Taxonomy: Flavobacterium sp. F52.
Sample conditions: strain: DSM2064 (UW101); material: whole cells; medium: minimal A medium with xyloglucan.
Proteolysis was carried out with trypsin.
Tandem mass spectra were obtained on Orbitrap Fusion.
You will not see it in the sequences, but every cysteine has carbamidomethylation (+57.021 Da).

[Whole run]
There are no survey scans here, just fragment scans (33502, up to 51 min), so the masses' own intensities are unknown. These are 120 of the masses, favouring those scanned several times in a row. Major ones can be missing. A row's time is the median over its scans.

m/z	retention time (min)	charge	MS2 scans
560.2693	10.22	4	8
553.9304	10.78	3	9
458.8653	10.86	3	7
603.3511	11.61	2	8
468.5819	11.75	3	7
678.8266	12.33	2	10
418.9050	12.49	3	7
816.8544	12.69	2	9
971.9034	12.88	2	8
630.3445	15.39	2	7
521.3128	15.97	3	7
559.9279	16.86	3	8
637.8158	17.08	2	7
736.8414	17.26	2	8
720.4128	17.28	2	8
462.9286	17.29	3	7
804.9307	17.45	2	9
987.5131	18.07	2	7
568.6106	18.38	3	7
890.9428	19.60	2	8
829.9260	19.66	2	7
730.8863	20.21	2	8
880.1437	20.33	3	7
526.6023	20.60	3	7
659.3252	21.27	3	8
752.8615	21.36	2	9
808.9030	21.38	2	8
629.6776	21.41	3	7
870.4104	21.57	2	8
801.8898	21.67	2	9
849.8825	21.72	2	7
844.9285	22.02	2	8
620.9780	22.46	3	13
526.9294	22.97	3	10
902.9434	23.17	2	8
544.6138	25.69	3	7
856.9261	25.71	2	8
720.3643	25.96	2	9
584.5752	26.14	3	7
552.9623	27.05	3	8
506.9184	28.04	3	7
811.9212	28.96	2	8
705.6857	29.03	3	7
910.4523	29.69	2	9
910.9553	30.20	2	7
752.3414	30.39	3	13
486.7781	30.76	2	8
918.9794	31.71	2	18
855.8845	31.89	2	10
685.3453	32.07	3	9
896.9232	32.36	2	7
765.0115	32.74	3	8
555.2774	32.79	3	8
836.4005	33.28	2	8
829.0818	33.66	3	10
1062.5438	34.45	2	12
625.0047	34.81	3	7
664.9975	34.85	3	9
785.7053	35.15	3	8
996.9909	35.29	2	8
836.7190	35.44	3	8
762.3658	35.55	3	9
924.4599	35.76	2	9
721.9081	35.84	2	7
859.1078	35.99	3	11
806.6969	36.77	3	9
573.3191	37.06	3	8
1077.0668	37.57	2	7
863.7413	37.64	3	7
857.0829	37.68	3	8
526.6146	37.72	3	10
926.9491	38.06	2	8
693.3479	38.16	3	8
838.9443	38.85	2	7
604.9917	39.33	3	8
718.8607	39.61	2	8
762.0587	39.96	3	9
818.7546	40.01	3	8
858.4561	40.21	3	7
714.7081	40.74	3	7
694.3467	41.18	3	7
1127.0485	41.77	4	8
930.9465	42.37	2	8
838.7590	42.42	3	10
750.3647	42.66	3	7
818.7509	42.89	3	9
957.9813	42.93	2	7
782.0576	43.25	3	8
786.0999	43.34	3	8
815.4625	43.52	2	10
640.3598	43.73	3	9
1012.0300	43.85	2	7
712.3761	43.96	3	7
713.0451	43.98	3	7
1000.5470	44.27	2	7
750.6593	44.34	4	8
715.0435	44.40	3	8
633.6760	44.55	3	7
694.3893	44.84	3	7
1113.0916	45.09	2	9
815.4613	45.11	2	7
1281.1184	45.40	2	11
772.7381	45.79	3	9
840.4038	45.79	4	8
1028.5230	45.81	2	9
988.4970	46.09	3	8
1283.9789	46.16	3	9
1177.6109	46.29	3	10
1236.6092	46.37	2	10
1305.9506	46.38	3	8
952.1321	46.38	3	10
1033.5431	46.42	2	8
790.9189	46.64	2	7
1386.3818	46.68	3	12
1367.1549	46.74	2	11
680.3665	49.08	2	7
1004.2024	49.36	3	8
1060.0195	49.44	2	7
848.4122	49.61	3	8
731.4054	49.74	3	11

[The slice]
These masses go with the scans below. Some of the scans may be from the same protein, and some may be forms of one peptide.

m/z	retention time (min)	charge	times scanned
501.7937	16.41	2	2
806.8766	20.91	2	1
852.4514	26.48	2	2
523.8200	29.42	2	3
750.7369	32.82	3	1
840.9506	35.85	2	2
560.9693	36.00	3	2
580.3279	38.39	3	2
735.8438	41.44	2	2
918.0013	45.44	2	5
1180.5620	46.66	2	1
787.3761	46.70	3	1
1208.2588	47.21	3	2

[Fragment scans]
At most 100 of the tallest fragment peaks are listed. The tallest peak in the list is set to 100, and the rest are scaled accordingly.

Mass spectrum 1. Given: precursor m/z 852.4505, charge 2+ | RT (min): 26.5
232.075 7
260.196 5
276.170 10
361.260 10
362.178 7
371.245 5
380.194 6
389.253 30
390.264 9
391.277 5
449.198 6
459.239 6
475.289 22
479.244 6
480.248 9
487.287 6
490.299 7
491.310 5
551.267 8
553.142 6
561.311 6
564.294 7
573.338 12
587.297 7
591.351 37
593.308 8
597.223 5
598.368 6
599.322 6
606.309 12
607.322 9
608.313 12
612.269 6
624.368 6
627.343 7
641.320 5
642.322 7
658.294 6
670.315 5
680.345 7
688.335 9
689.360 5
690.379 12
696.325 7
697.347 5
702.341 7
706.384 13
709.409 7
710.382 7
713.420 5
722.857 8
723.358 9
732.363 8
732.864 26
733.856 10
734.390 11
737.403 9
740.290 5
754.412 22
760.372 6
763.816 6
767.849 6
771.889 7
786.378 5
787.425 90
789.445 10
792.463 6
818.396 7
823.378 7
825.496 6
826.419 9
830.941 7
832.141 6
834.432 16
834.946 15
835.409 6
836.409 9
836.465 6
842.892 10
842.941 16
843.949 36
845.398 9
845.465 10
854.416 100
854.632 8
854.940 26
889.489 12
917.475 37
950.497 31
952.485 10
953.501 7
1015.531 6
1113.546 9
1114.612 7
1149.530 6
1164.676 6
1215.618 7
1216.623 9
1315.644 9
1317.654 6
Ions assigned: y8 787.425, b5 591.351, b7 917.475, p-NH3(2+) 843.949, y9 950.497, b3 389.253, y5 475.289, b6 754.412, b5-H2O 573.338, b10-H2O(2+) 606.309, y7 690.379, a3 361.260, b2 276.170, b13(2+)+i 723.358, y12 1315.644, y10 1113.546, b13(2+) 722.857, b4 490.299, b7(2+) 459.239, b3-H2O 371.245, y2 260.196
Best match: KFITTYYPSQSGALK
Confidence: 0.99

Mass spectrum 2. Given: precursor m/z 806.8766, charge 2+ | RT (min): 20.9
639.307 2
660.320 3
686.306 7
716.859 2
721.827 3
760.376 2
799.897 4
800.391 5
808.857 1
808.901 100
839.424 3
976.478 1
Ions assigned: y12(2+) 686.306, y13(2+) 721.827
Best match: GIAPDSNTETYVAM(ox)K
Confidence: 0.60
Source protein: Glucose-6-phosphate 1-dehydrogenase (zwf, A0A444VZI0, Flavobacterium anhuiense), if the peptide is right

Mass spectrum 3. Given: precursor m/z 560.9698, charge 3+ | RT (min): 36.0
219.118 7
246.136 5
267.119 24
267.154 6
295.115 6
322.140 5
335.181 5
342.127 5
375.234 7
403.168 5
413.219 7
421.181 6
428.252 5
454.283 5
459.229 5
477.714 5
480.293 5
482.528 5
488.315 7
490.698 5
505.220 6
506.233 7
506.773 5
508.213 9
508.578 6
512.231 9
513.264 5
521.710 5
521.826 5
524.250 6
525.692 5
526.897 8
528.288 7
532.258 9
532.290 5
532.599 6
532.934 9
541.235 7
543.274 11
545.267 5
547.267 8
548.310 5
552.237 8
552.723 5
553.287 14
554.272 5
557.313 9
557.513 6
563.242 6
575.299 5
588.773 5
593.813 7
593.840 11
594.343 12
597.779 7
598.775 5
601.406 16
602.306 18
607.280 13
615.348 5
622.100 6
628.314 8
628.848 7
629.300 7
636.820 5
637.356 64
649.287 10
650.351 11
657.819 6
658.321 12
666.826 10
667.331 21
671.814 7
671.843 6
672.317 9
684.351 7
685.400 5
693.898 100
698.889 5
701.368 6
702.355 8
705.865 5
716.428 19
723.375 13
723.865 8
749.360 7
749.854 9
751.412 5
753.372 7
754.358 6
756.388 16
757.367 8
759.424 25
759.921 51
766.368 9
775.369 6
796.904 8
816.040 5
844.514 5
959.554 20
Ions assigned: y12(2+) 693.898, y11(2+) 637.356, y13(2+) 759.424, a2 267.119, y8 959.554, y6 716.428, y5 601.406, y10(2+)+i 594.343, y10(2+) 593.840, y4 488.315, y3 375.234, y11-NH3(2+) 628.848, b2 295.115, y12-NH3(2+) 685.400, internal ISNL 428.252, y7 844.514, b10-NH3(2+) 588.773
Best match: YMISNLDKDIITVR
Confidence: 0.99

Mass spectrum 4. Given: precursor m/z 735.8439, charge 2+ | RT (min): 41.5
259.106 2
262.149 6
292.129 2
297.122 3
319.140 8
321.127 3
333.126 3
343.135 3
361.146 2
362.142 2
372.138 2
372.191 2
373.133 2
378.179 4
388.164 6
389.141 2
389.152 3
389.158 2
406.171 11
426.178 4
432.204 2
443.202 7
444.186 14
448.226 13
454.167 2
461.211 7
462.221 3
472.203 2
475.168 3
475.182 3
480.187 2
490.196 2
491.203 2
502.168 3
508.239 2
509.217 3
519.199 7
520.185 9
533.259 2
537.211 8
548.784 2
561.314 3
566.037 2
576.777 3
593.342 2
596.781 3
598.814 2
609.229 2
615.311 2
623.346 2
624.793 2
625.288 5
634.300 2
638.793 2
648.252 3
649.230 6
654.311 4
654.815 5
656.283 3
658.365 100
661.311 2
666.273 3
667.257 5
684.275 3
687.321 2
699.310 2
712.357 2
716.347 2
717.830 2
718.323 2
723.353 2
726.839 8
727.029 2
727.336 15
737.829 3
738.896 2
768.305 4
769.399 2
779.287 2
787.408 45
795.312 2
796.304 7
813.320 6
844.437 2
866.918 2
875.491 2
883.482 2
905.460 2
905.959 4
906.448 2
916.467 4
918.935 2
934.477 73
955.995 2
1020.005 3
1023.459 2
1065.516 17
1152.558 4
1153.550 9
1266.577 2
Ions assigned: y5 658.365, y7 934.477, y6 787.408, y8 1065.516, p-NH3(2+) 727.336, y3 448.226, b4 406.171, b5-NH3 520.185, b3 319.140, b5 537.211, p-H2O(2+) 726.839, b7-NH3 796.304, b5-H2O 519.199, y2 262.149, b7 813.320, b4-H2O 388.164, y10-NH3(2+) 625.288, b6-NH3 667.257, y7-H2O 916.467, y9 1152.558, a5 509.217, b6 684.275, y4 561.314, y9(2+) 576.777, a6 656.283, b6-H2O 666.273, b9 1023.459, internal NSMF 480.187, y6-H2O 769.399, b4-NH3 389.141, y8(2+) 533.259, y10-H2O(2+) 624.793, y10 1266.577, b7-H2O 795.312
Best match: FGNSMFEPLWSR
Confidence: 0.99
Source protein: Glucose-6-phosphate 1-dehydrogenase (zwf, A0A444VZI0, Flavobacterium anhuiense)

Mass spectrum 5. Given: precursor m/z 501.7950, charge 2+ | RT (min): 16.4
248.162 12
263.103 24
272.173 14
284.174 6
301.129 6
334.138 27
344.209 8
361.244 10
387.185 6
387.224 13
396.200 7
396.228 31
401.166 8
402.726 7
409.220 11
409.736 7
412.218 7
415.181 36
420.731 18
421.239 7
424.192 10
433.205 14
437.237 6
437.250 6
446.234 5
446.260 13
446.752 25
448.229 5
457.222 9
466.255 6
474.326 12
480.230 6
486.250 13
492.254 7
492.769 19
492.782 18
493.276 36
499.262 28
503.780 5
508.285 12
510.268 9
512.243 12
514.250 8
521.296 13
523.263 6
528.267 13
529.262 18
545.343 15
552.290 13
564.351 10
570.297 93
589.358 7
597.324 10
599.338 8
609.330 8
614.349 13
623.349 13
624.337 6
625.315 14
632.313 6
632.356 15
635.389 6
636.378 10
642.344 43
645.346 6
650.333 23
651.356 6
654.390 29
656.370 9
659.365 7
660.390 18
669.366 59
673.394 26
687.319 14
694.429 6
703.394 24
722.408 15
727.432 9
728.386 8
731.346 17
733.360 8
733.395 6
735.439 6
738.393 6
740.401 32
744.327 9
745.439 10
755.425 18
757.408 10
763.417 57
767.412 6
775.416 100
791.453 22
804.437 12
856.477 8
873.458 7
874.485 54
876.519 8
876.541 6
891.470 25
Ions assigned: y7 775.416, y8 874.485, b6 642.344, p-NH3(2+) 493.276, internal DADL 415.181, b4-H2O 396.228, b5 529.262, p-H2O(2+) 492.782, b7 755.425, y6 660.390, b6-NH3 625.315, a6 614.349, y2 248.162, y4 474.326, y7-H2O 757.408, y3 361.244, a7 727.432, b8 856.477, internal VDAD 401.166, y5 589.358, b7-NH3 738.393, b6-H2O 624.337
Best match: KVDADLITK
Confidence: 0.99
Source protein: AsmA family protein (EJB19_10605, A0AA94F0S6, Flavobacterium columnare)

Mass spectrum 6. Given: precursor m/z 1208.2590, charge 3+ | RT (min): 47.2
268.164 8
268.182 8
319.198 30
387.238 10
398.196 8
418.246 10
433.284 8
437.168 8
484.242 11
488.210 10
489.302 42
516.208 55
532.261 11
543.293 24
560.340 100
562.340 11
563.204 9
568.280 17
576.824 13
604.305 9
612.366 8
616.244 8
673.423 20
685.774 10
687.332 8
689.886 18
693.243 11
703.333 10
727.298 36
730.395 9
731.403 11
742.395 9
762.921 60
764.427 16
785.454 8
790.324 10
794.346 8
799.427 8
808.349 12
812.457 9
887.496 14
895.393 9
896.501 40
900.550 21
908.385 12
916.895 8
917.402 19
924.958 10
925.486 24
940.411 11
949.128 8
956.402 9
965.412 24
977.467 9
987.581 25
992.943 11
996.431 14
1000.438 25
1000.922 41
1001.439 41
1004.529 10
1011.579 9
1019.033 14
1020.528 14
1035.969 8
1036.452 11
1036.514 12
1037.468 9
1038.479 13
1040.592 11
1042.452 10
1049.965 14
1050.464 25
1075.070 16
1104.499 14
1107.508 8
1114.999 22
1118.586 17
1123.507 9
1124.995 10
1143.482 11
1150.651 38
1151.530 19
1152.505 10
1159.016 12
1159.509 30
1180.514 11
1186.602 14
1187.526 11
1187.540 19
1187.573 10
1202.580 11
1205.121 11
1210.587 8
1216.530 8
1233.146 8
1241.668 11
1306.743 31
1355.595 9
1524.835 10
Ions assigned: y6 560.340, y15(2+) 762.921, b5 516.208, y5 489.302, y18(2+) 896.501, y11 1150.651, b7 727.298, y13 1306.743, y3 319.198, b11 1159.509, y10 987.581, internal PAVFAG 543.293, y9 900.550, y7 673.423, y22(2+) 1118.586, b10 996.431, y18-H2O(2+) 887.496, p-NH3(3+) 1202.580, y15 1524.835, a5 488.210, y20(2+) 1004.529, y16(2+) 812.457, b9 895.393, internal PAV 268.164, b12 1216.530
Best match: DQTGNPNPATYGGNDITDPAVFAGVYSNLIAGLTAK
Confidence: 0.99

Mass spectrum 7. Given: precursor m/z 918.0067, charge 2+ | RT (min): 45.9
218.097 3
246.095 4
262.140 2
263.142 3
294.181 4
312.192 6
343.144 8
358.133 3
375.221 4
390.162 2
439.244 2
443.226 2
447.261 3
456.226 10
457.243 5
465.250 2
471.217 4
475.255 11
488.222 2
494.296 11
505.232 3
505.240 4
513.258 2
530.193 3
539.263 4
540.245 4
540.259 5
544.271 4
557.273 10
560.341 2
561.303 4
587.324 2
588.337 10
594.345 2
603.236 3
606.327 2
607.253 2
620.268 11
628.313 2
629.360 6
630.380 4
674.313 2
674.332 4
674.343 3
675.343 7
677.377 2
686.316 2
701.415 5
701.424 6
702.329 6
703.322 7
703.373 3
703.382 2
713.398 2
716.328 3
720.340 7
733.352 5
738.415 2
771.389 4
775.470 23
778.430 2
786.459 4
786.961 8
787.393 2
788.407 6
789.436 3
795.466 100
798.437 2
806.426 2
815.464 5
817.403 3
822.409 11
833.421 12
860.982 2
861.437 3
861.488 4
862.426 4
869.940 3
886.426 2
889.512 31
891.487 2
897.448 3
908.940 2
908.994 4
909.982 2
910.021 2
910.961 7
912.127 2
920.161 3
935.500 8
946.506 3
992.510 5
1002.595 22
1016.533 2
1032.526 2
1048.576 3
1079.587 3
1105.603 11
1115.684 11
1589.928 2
Ions assigned: y14(2+) 795.466, y8 889.512, y7 775.470, y9 1002.595, b7 833.421, y10 1115.684, internal PITY 475.255, y4 494.296, b4 456.226, b5 557.273, internal PITYL 588.337, y14-NH3(2+) 786.961, b3 343.144, b6 720.340, internal PIT 312.192, internal PITYLI 701.424, b6-H2O 702.329, internal PAISIF 629.360, y2 294.181, p-H2O(2+) 908.994, y15(2+)+i 861.488, b5-NH3 540.245, y14-H2O(2+) 786.459, b5-H2O 539.263, a2 218.097, b8 946.506, y15(2+) 860.982, y14 1589.928
Best match: NMPITYLINPAISIFK
Confidence: 0.99
Source protein: Lipoprotein (BB050_00944, A0AAC9CXS7, Flavobacterium anhuiense)

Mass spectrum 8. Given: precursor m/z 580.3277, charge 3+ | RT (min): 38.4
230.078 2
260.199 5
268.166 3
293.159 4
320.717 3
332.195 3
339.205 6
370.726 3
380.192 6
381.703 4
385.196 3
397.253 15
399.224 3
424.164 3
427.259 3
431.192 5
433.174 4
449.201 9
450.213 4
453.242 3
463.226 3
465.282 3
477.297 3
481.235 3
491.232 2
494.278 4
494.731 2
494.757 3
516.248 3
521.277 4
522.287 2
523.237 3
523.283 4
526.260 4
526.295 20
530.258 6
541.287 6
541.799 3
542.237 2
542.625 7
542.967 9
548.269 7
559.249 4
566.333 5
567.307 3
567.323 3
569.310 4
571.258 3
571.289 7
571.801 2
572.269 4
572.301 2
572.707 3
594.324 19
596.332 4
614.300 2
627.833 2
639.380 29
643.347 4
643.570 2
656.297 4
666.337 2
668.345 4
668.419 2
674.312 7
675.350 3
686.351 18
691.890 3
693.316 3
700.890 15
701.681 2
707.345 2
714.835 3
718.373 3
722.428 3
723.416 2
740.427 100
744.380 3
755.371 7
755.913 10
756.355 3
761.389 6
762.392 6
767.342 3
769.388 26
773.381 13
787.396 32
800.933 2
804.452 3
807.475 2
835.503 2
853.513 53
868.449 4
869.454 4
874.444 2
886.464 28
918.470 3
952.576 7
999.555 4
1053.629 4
Ions assigned: y6 740.427, y7 853.513, b7 787.396, y5 639.380, b8 886.464, b7-H2O 769.388, y4 526.295, b6 686.351, y12(2+) 700.890, y3 397.253, y13-H2O(2+) 755.913, internal PSYT 449.201, internal PQPSYT 674.312, y8 952.576, internal PSYTV 548.269, internal LEH 380.192, b3 339.205, y2 260.199, b8-NH3 869.454, b9 999.555, y9 1053.629, b6-H2O 668.345, b5 523.283, b8-H2O 868.449, y12-H2O(2+) 691.890, y7(2+) 427.259, y6(2+) 370.726, y6-H2O 722.428, y14-H2O(2+) 804.452, y7-H2O 835.503
Best match: LPQPSYTVITLEHLK
Confidence: 0.98

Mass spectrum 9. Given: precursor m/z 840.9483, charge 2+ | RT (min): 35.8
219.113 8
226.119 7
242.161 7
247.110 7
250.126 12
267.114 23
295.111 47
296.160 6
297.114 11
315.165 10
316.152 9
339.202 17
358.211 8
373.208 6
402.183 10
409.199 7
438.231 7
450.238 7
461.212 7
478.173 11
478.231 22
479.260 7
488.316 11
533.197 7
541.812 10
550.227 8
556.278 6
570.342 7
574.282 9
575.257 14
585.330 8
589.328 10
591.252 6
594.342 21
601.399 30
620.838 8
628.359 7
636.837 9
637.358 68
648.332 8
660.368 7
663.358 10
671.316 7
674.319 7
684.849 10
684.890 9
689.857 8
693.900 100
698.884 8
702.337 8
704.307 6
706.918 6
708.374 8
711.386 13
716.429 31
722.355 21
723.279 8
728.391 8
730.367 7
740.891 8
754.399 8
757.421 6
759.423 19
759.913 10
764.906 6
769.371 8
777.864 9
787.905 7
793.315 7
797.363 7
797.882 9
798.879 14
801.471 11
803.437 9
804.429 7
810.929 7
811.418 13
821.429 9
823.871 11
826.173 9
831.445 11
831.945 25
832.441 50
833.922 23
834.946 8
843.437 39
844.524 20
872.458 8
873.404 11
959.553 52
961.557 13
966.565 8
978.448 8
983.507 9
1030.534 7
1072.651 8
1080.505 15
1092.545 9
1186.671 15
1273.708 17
The same neutral mass as scan 3, in a different charge state and at about the same time. Recurring here: scan 3's y4, y5, y6, y7, y8, y11(2+), y12(2+) and y13(2+).
Ions assigned: y12(2+) 693.900, y11(2+) 637.358, y8 959.553, p-NH3(2+) 832.441, b2 295.111, y6 716.429, y5 601.399, p-H2O(2+) 831.945, a2 267.114, b6 722.355, y7 844.524, y13(2+) 759.423, y11 1273.708, b9 1080.505, y10 1186.671, y4 488.316, internal ISN 315.165, y12-H2O(2+) 684.890, y3-NH3 358.211, y9 1072.651, y10-NH3(2+) 585.330, y11-H2O(2+) 628.359, b5-H2O 591.252
Best match: YMISNLDKDIITVR
Confidence: 0.99

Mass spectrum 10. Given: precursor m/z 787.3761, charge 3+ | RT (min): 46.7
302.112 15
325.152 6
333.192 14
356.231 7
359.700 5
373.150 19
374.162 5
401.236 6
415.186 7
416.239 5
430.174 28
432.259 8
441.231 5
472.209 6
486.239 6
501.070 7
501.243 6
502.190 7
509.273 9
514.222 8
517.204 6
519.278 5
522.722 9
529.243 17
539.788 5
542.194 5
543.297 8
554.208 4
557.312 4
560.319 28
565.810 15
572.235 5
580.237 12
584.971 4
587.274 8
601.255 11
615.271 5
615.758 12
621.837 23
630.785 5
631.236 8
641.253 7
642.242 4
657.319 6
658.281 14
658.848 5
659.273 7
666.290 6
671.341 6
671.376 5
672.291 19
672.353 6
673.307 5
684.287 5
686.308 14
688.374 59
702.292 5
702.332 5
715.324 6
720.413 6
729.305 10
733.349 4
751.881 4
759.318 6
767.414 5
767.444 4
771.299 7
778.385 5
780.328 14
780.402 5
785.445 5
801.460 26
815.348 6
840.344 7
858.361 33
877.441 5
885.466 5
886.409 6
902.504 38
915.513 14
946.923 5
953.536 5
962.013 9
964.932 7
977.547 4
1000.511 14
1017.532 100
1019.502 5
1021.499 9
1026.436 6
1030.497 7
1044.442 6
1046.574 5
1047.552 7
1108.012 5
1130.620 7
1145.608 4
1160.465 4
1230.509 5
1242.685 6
Ions assigned: y8 1017.532, y5 688.374, y7 902.504, b7 858.361, b3 430.174, y4 560.319, y6 801.460, internal AWD 373.150, b4 529.243, y9(2+) 565.810, b2 302.112, y8-NH3 1000.511, y2 333.192, b5 658.281, y17-NH3(2+) 1021.499, y8(2+) 509.273, y4-NH3 543.297, y3 432.259, b7-H2O 840.344, internal EAWD 502.190, y9 1130.620, b5-NH3 641.253, a4 501.243, b8-H2O 1026.436, b8 1044.442, y5-NH3 671.341, y6(2+) 401.236, y13-H2O(2+) 778.385, y7-NH3 885.466, y11(2+) 658.848, b10 1230.509, y12(2+) 751.881
Best match: WDQVEEAWDAIDTIQQVWK
Confidence: 0.99
Source protein: Glucose-6-phosphate 1-dehydrogenase (zwf, A0A444VZI0, Flavobacterium anhuiense)

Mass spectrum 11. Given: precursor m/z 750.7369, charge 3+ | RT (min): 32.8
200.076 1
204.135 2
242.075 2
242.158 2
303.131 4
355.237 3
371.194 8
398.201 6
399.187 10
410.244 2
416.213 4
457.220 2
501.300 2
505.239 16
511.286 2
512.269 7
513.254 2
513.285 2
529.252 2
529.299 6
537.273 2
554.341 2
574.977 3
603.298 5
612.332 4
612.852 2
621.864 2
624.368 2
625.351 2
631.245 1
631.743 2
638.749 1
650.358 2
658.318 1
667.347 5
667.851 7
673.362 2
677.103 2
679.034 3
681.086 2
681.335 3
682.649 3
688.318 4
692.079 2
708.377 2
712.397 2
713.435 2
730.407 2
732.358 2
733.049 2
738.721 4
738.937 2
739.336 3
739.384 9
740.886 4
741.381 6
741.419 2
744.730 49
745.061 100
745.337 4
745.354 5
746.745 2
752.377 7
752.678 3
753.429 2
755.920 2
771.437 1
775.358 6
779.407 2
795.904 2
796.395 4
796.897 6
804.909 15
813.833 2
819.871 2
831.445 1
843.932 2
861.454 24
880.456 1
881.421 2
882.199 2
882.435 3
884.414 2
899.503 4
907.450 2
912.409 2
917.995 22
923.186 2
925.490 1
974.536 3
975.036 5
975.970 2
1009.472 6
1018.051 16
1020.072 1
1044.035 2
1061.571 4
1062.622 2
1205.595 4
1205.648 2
Ions assigned: p-NH3(3+) 745.061, p-H2O(3+) 744.730, y15(2+) 861.454, y16(2+) 917.995, y18(2+) 1018.051, y9(2+) 505.239, y14(2+) 804.909, b4-NH3 399.187, b5-NH3 512.269, y12(2+)+i 667.851, y14-NH3(2+)+i 796.897, b4-H2O 398.201, y9 1009.472, y13(2+)+i 741.381, b5 529.299, y7 775.358, y11(2+) 603.298, y17(2+)+i 975.036, y12(2+) 667.347, b3 303.131, y19(2+) 1061.571, b4 416.213, y14-NH3(2+) 796.395, y6 688.318, y11 1205.595, y13(2+) 740.886, b8-H2O 899.503, y18(3+) 679.034, y17(2+) 974.536, b5-H2O 511.286, b11-NH3(2+) 612.852, a5 501.300, b19-NH3(2+) 1044.035, y13-NH3(2+) 732.358, y14-H2O(2+) 795.904, b6-H2O 624.368, b6-NH3 625.351, y8 912.409, y2 204.135
Best match: QSSIIIQFKPVPHSSFSYGK
Confidence: 0.99
Source protein: Glucose-6-phosphate 1-dehydrogenase (zwf, A0A444VZI0, Flavobacterium anhuiense)

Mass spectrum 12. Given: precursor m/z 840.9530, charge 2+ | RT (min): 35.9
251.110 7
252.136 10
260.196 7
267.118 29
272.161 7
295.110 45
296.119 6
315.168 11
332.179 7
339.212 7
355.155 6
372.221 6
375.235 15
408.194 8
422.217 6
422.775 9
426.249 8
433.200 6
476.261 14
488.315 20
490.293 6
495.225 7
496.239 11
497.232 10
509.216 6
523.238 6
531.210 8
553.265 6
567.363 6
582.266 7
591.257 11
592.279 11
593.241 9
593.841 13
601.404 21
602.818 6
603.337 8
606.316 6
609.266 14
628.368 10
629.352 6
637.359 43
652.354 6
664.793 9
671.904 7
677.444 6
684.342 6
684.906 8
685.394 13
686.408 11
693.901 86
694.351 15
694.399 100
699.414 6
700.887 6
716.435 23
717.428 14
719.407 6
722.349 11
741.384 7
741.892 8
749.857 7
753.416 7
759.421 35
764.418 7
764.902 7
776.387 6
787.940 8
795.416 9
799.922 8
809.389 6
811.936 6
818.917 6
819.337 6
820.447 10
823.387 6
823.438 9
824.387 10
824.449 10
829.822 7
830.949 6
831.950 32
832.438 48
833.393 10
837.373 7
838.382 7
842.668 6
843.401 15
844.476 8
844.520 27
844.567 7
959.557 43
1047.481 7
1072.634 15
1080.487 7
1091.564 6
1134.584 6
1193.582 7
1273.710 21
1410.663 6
The same neutral mass as scan 3, in a different charge state and at about the same time. The peaks in common include scan 3's y5, y6, y7, y8, y10(2+), y11(2+), y12(2+) and y13(2+).
Ions assigned: y12(2+)+i 694.399, y12(2+) 693.901, p-NH3(2+) 832.438, b2 295.110, y11(2+) 637.359, y8 959.557, y13(2+) 759.421, p-H2O(2+) 831.950, a2 267.118, y7 844.520, y6 716.435, y5 601.404, y11 1273.710, y4 488.315, y3 375.235, y9 1072.634, b5 609.266, y12-NH3(2+) 685.394, y10(2+) 593.841, b5-H2O 591.257, b6 722.349, internal ISN 315.168, b3 408.194, y12-H2O(2+) 684.906, b7+i 838.382, b9 1080.487, b4 495.225, b7 837.373, b10 1193.582, a7 809.389, y6-NH3 699.414
Best match: YMISNLDKDIITVR
Confidence: 0.99

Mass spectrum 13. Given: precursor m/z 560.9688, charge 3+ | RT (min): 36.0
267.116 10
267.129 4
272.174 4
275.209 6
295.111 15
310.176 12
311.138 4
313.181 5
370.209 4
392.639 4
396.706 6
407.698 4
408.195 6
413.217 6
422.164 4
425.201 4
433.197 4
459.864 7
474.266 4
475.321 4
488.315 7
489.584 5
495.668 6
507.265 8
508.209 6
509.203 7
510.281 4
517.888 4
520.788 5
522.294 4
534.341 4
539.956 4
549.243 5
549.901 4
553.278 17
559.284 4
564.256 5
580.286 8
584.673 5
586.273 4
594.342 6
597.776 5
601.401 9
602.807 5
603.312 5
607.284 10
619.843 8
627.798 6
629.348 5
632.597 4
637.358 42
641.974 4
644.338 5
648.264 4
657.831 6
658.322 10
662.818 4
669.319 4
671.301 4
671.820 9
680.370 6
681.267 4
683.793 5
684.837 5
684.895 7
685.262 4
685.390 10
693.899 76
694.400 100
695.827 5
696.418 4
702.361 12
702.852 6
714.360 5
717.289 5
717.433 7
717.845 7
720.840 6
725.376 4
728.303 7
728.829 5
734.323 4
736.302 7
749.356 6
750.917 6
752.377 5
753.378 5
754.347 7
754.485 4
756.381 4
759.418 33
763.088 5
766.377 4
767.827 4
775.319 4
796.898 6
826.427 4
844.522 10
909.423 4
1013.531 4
Same neutral mass as scan 9, at another charge and at about the same time. Recurring here: that scan's b2, y4, y5, y7, y11(2+), y12(2+) and y13(2+).
Ions assigned: y12(2+)+i 694.400, y12(2+) 693.899, y11(2+) 637.358, y13(2+) 759.418, b2 295.111, a2 267.116, y12-NH3(2+) 685.390, y7 844.522, y5 601.401, y12-H2O(2+) 684.895, y4 488.315, b3 408.195
Best match: YMISNLDKDIITVR
Confidence: 0.90

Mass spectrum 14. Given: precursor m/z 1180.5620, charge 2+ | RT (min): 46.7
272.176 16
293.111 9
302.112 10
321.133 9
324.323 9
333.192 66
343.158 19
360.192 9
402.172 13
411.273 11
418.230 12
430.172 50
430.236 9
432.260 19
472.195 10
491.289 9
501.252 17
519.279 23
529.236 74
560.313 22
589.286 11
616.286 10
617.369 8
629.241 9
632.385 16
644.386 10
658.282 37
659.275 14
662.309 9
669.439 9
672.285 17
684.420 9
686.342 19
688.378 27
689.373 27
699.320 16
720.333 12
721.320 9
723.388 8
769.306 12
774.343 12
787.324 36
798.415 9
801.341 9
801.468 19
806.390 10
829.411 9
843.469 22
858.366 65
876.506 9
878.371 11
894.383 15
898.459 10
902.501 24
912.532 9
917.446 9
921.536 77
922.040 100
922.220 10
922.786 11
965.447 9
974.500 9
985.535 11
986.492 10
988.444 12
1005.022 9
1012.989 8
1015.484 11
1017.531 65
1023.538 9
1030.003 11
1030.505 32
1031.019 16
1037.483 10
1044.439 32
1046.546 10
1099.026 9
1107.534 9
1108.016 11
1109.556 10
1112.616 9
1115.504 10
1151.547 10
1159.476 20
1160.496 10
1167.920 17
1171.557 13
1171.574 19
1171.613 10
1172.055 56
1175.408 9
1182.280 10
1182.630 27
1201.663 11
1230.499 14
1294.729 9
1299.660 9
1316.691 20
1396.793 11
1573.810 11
The same neutral mass as scan 10, at another charge and at about the same time. The peaks in common include scan 10's b10, y2, y3, y4, y5, y6, y7 and y8.
Ions assigned: b4 529.236, y2 333.192, y8 1017.531, b7 858.366, p-NH3(2+) 1172.055, b3 430.172, b5 658.282, b6 787.324, b8 1044.439, y5 688.378, y7 902.501, y4 560.313, b9 1159.476, y11 1316.691, y3 432.260, internal DQV 343.158, y6 801.468, b10 1230.499, p-H2O(2+) 1171.557, a3 402.172, b6-H2O 769.306, y17(2+) 1030.003, y13 1573.810, y10 1201.663, b2 302.112, y11-NH3 1299.660, y9-H2O 1112.616
Best match: WDQVEEAWDAIDTIQQVWK
Confidence: 0.90
Other contenders: DWQVEEAWDAIDTIQQVWK, probability 0.10
Source protein: Glucose-6-phosphate 1-dehydrogenase (zwf, A0A444VZI0, Flavobacterium anhuiense)

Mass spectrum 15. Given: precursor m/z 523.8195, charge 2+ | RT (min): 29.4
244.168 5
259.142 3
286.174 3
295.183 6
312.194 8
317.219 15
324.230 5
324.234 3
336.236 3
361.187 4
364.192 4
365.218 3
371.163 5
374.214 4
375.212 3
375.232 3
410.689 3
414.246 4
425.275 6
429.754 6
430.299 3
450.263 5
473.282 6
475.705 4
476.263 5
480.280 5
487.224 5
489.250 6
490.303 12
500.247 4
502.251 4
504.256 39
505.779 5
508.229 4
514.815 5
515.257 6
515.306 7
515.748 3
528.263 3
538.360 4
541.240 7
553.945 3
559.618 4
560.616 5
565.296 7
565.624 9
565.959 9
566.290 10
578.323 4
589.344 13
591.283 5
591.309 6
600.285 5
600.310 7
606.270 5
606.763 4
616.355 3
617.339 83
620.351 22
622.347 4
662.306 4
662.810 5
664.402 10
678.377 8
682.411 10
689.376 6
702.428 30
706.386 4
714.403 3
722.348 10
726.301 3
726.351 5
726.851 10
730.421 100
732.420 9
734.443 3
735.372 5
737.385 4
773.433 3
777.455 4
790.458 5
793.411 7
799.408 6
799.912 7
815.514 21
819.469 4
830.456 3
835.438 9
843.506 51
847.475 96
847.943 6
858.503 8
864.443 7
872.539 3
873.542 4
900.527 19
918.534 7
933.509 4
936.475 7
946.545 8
Ions assigned: b6 730.421, b5 617.339, b7 843.506, b4 504.256, a6 702.428, a7 815.514, b8 900.527, y3 317.219, a5 589.344, p-NH3(2+) 515.306, b5-NH3 600.310, a4 476.263, p-H2O(2+) 514.815, b4-NH3 487.224, b3 375.212, y4 430.299
Best match: RAFEIILGK
Confidence: 0.99

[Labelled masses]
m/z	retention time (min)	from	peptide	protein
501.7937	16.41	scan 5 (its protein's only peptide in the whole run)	KVDADLITK	AsmA family protein (A0AA94F0S6) (rests on one peptide)
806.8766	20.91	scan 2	GIAPDSNTETYVAM(ox)K (uncertain)	zwf, if the peptide is right
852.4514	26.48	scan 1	KFITTYYPSQSGALK	-
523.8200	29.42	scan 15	RAFEIILGK	-
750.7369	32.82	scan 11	QSSIIIQFKPVPHSSFSYGK	zwf
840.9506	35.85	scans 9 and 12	YMISNLDKDIITVR	-
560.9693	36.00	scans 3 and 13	YMISNLDKDIITVR	-
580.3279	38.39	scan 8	LPQPSYTVITLEHLK	-
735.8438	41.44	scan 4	FGNSMFEPLWSR	zwf
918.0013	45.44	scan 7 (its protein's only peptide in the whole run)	NMPITYLINPAISIFK	Lipoprotein (A0AAC9CXS7) (rests on one peptide)
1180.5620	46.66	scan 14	WDQVEEAWDAIDTIQQVWK	zwf
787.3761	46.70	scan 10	WDQVEEAWDAIDTIQQVWK	zwf
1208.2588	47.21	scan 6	DQTGNPNPATYGGNDITDPAVFAGVYSNLIAGLTAK	-

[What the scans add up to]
- Scans 4, 10, 11 and 14: 3 peptides of Glucose-6-phosphate 1-dehydrogenase (zwf, A0A444VZI0, Flavobacterium anhuiense). These scans cover residues 201-212, 354-373 and 444-462 of its 509 residues. Scan 2 may belong here too.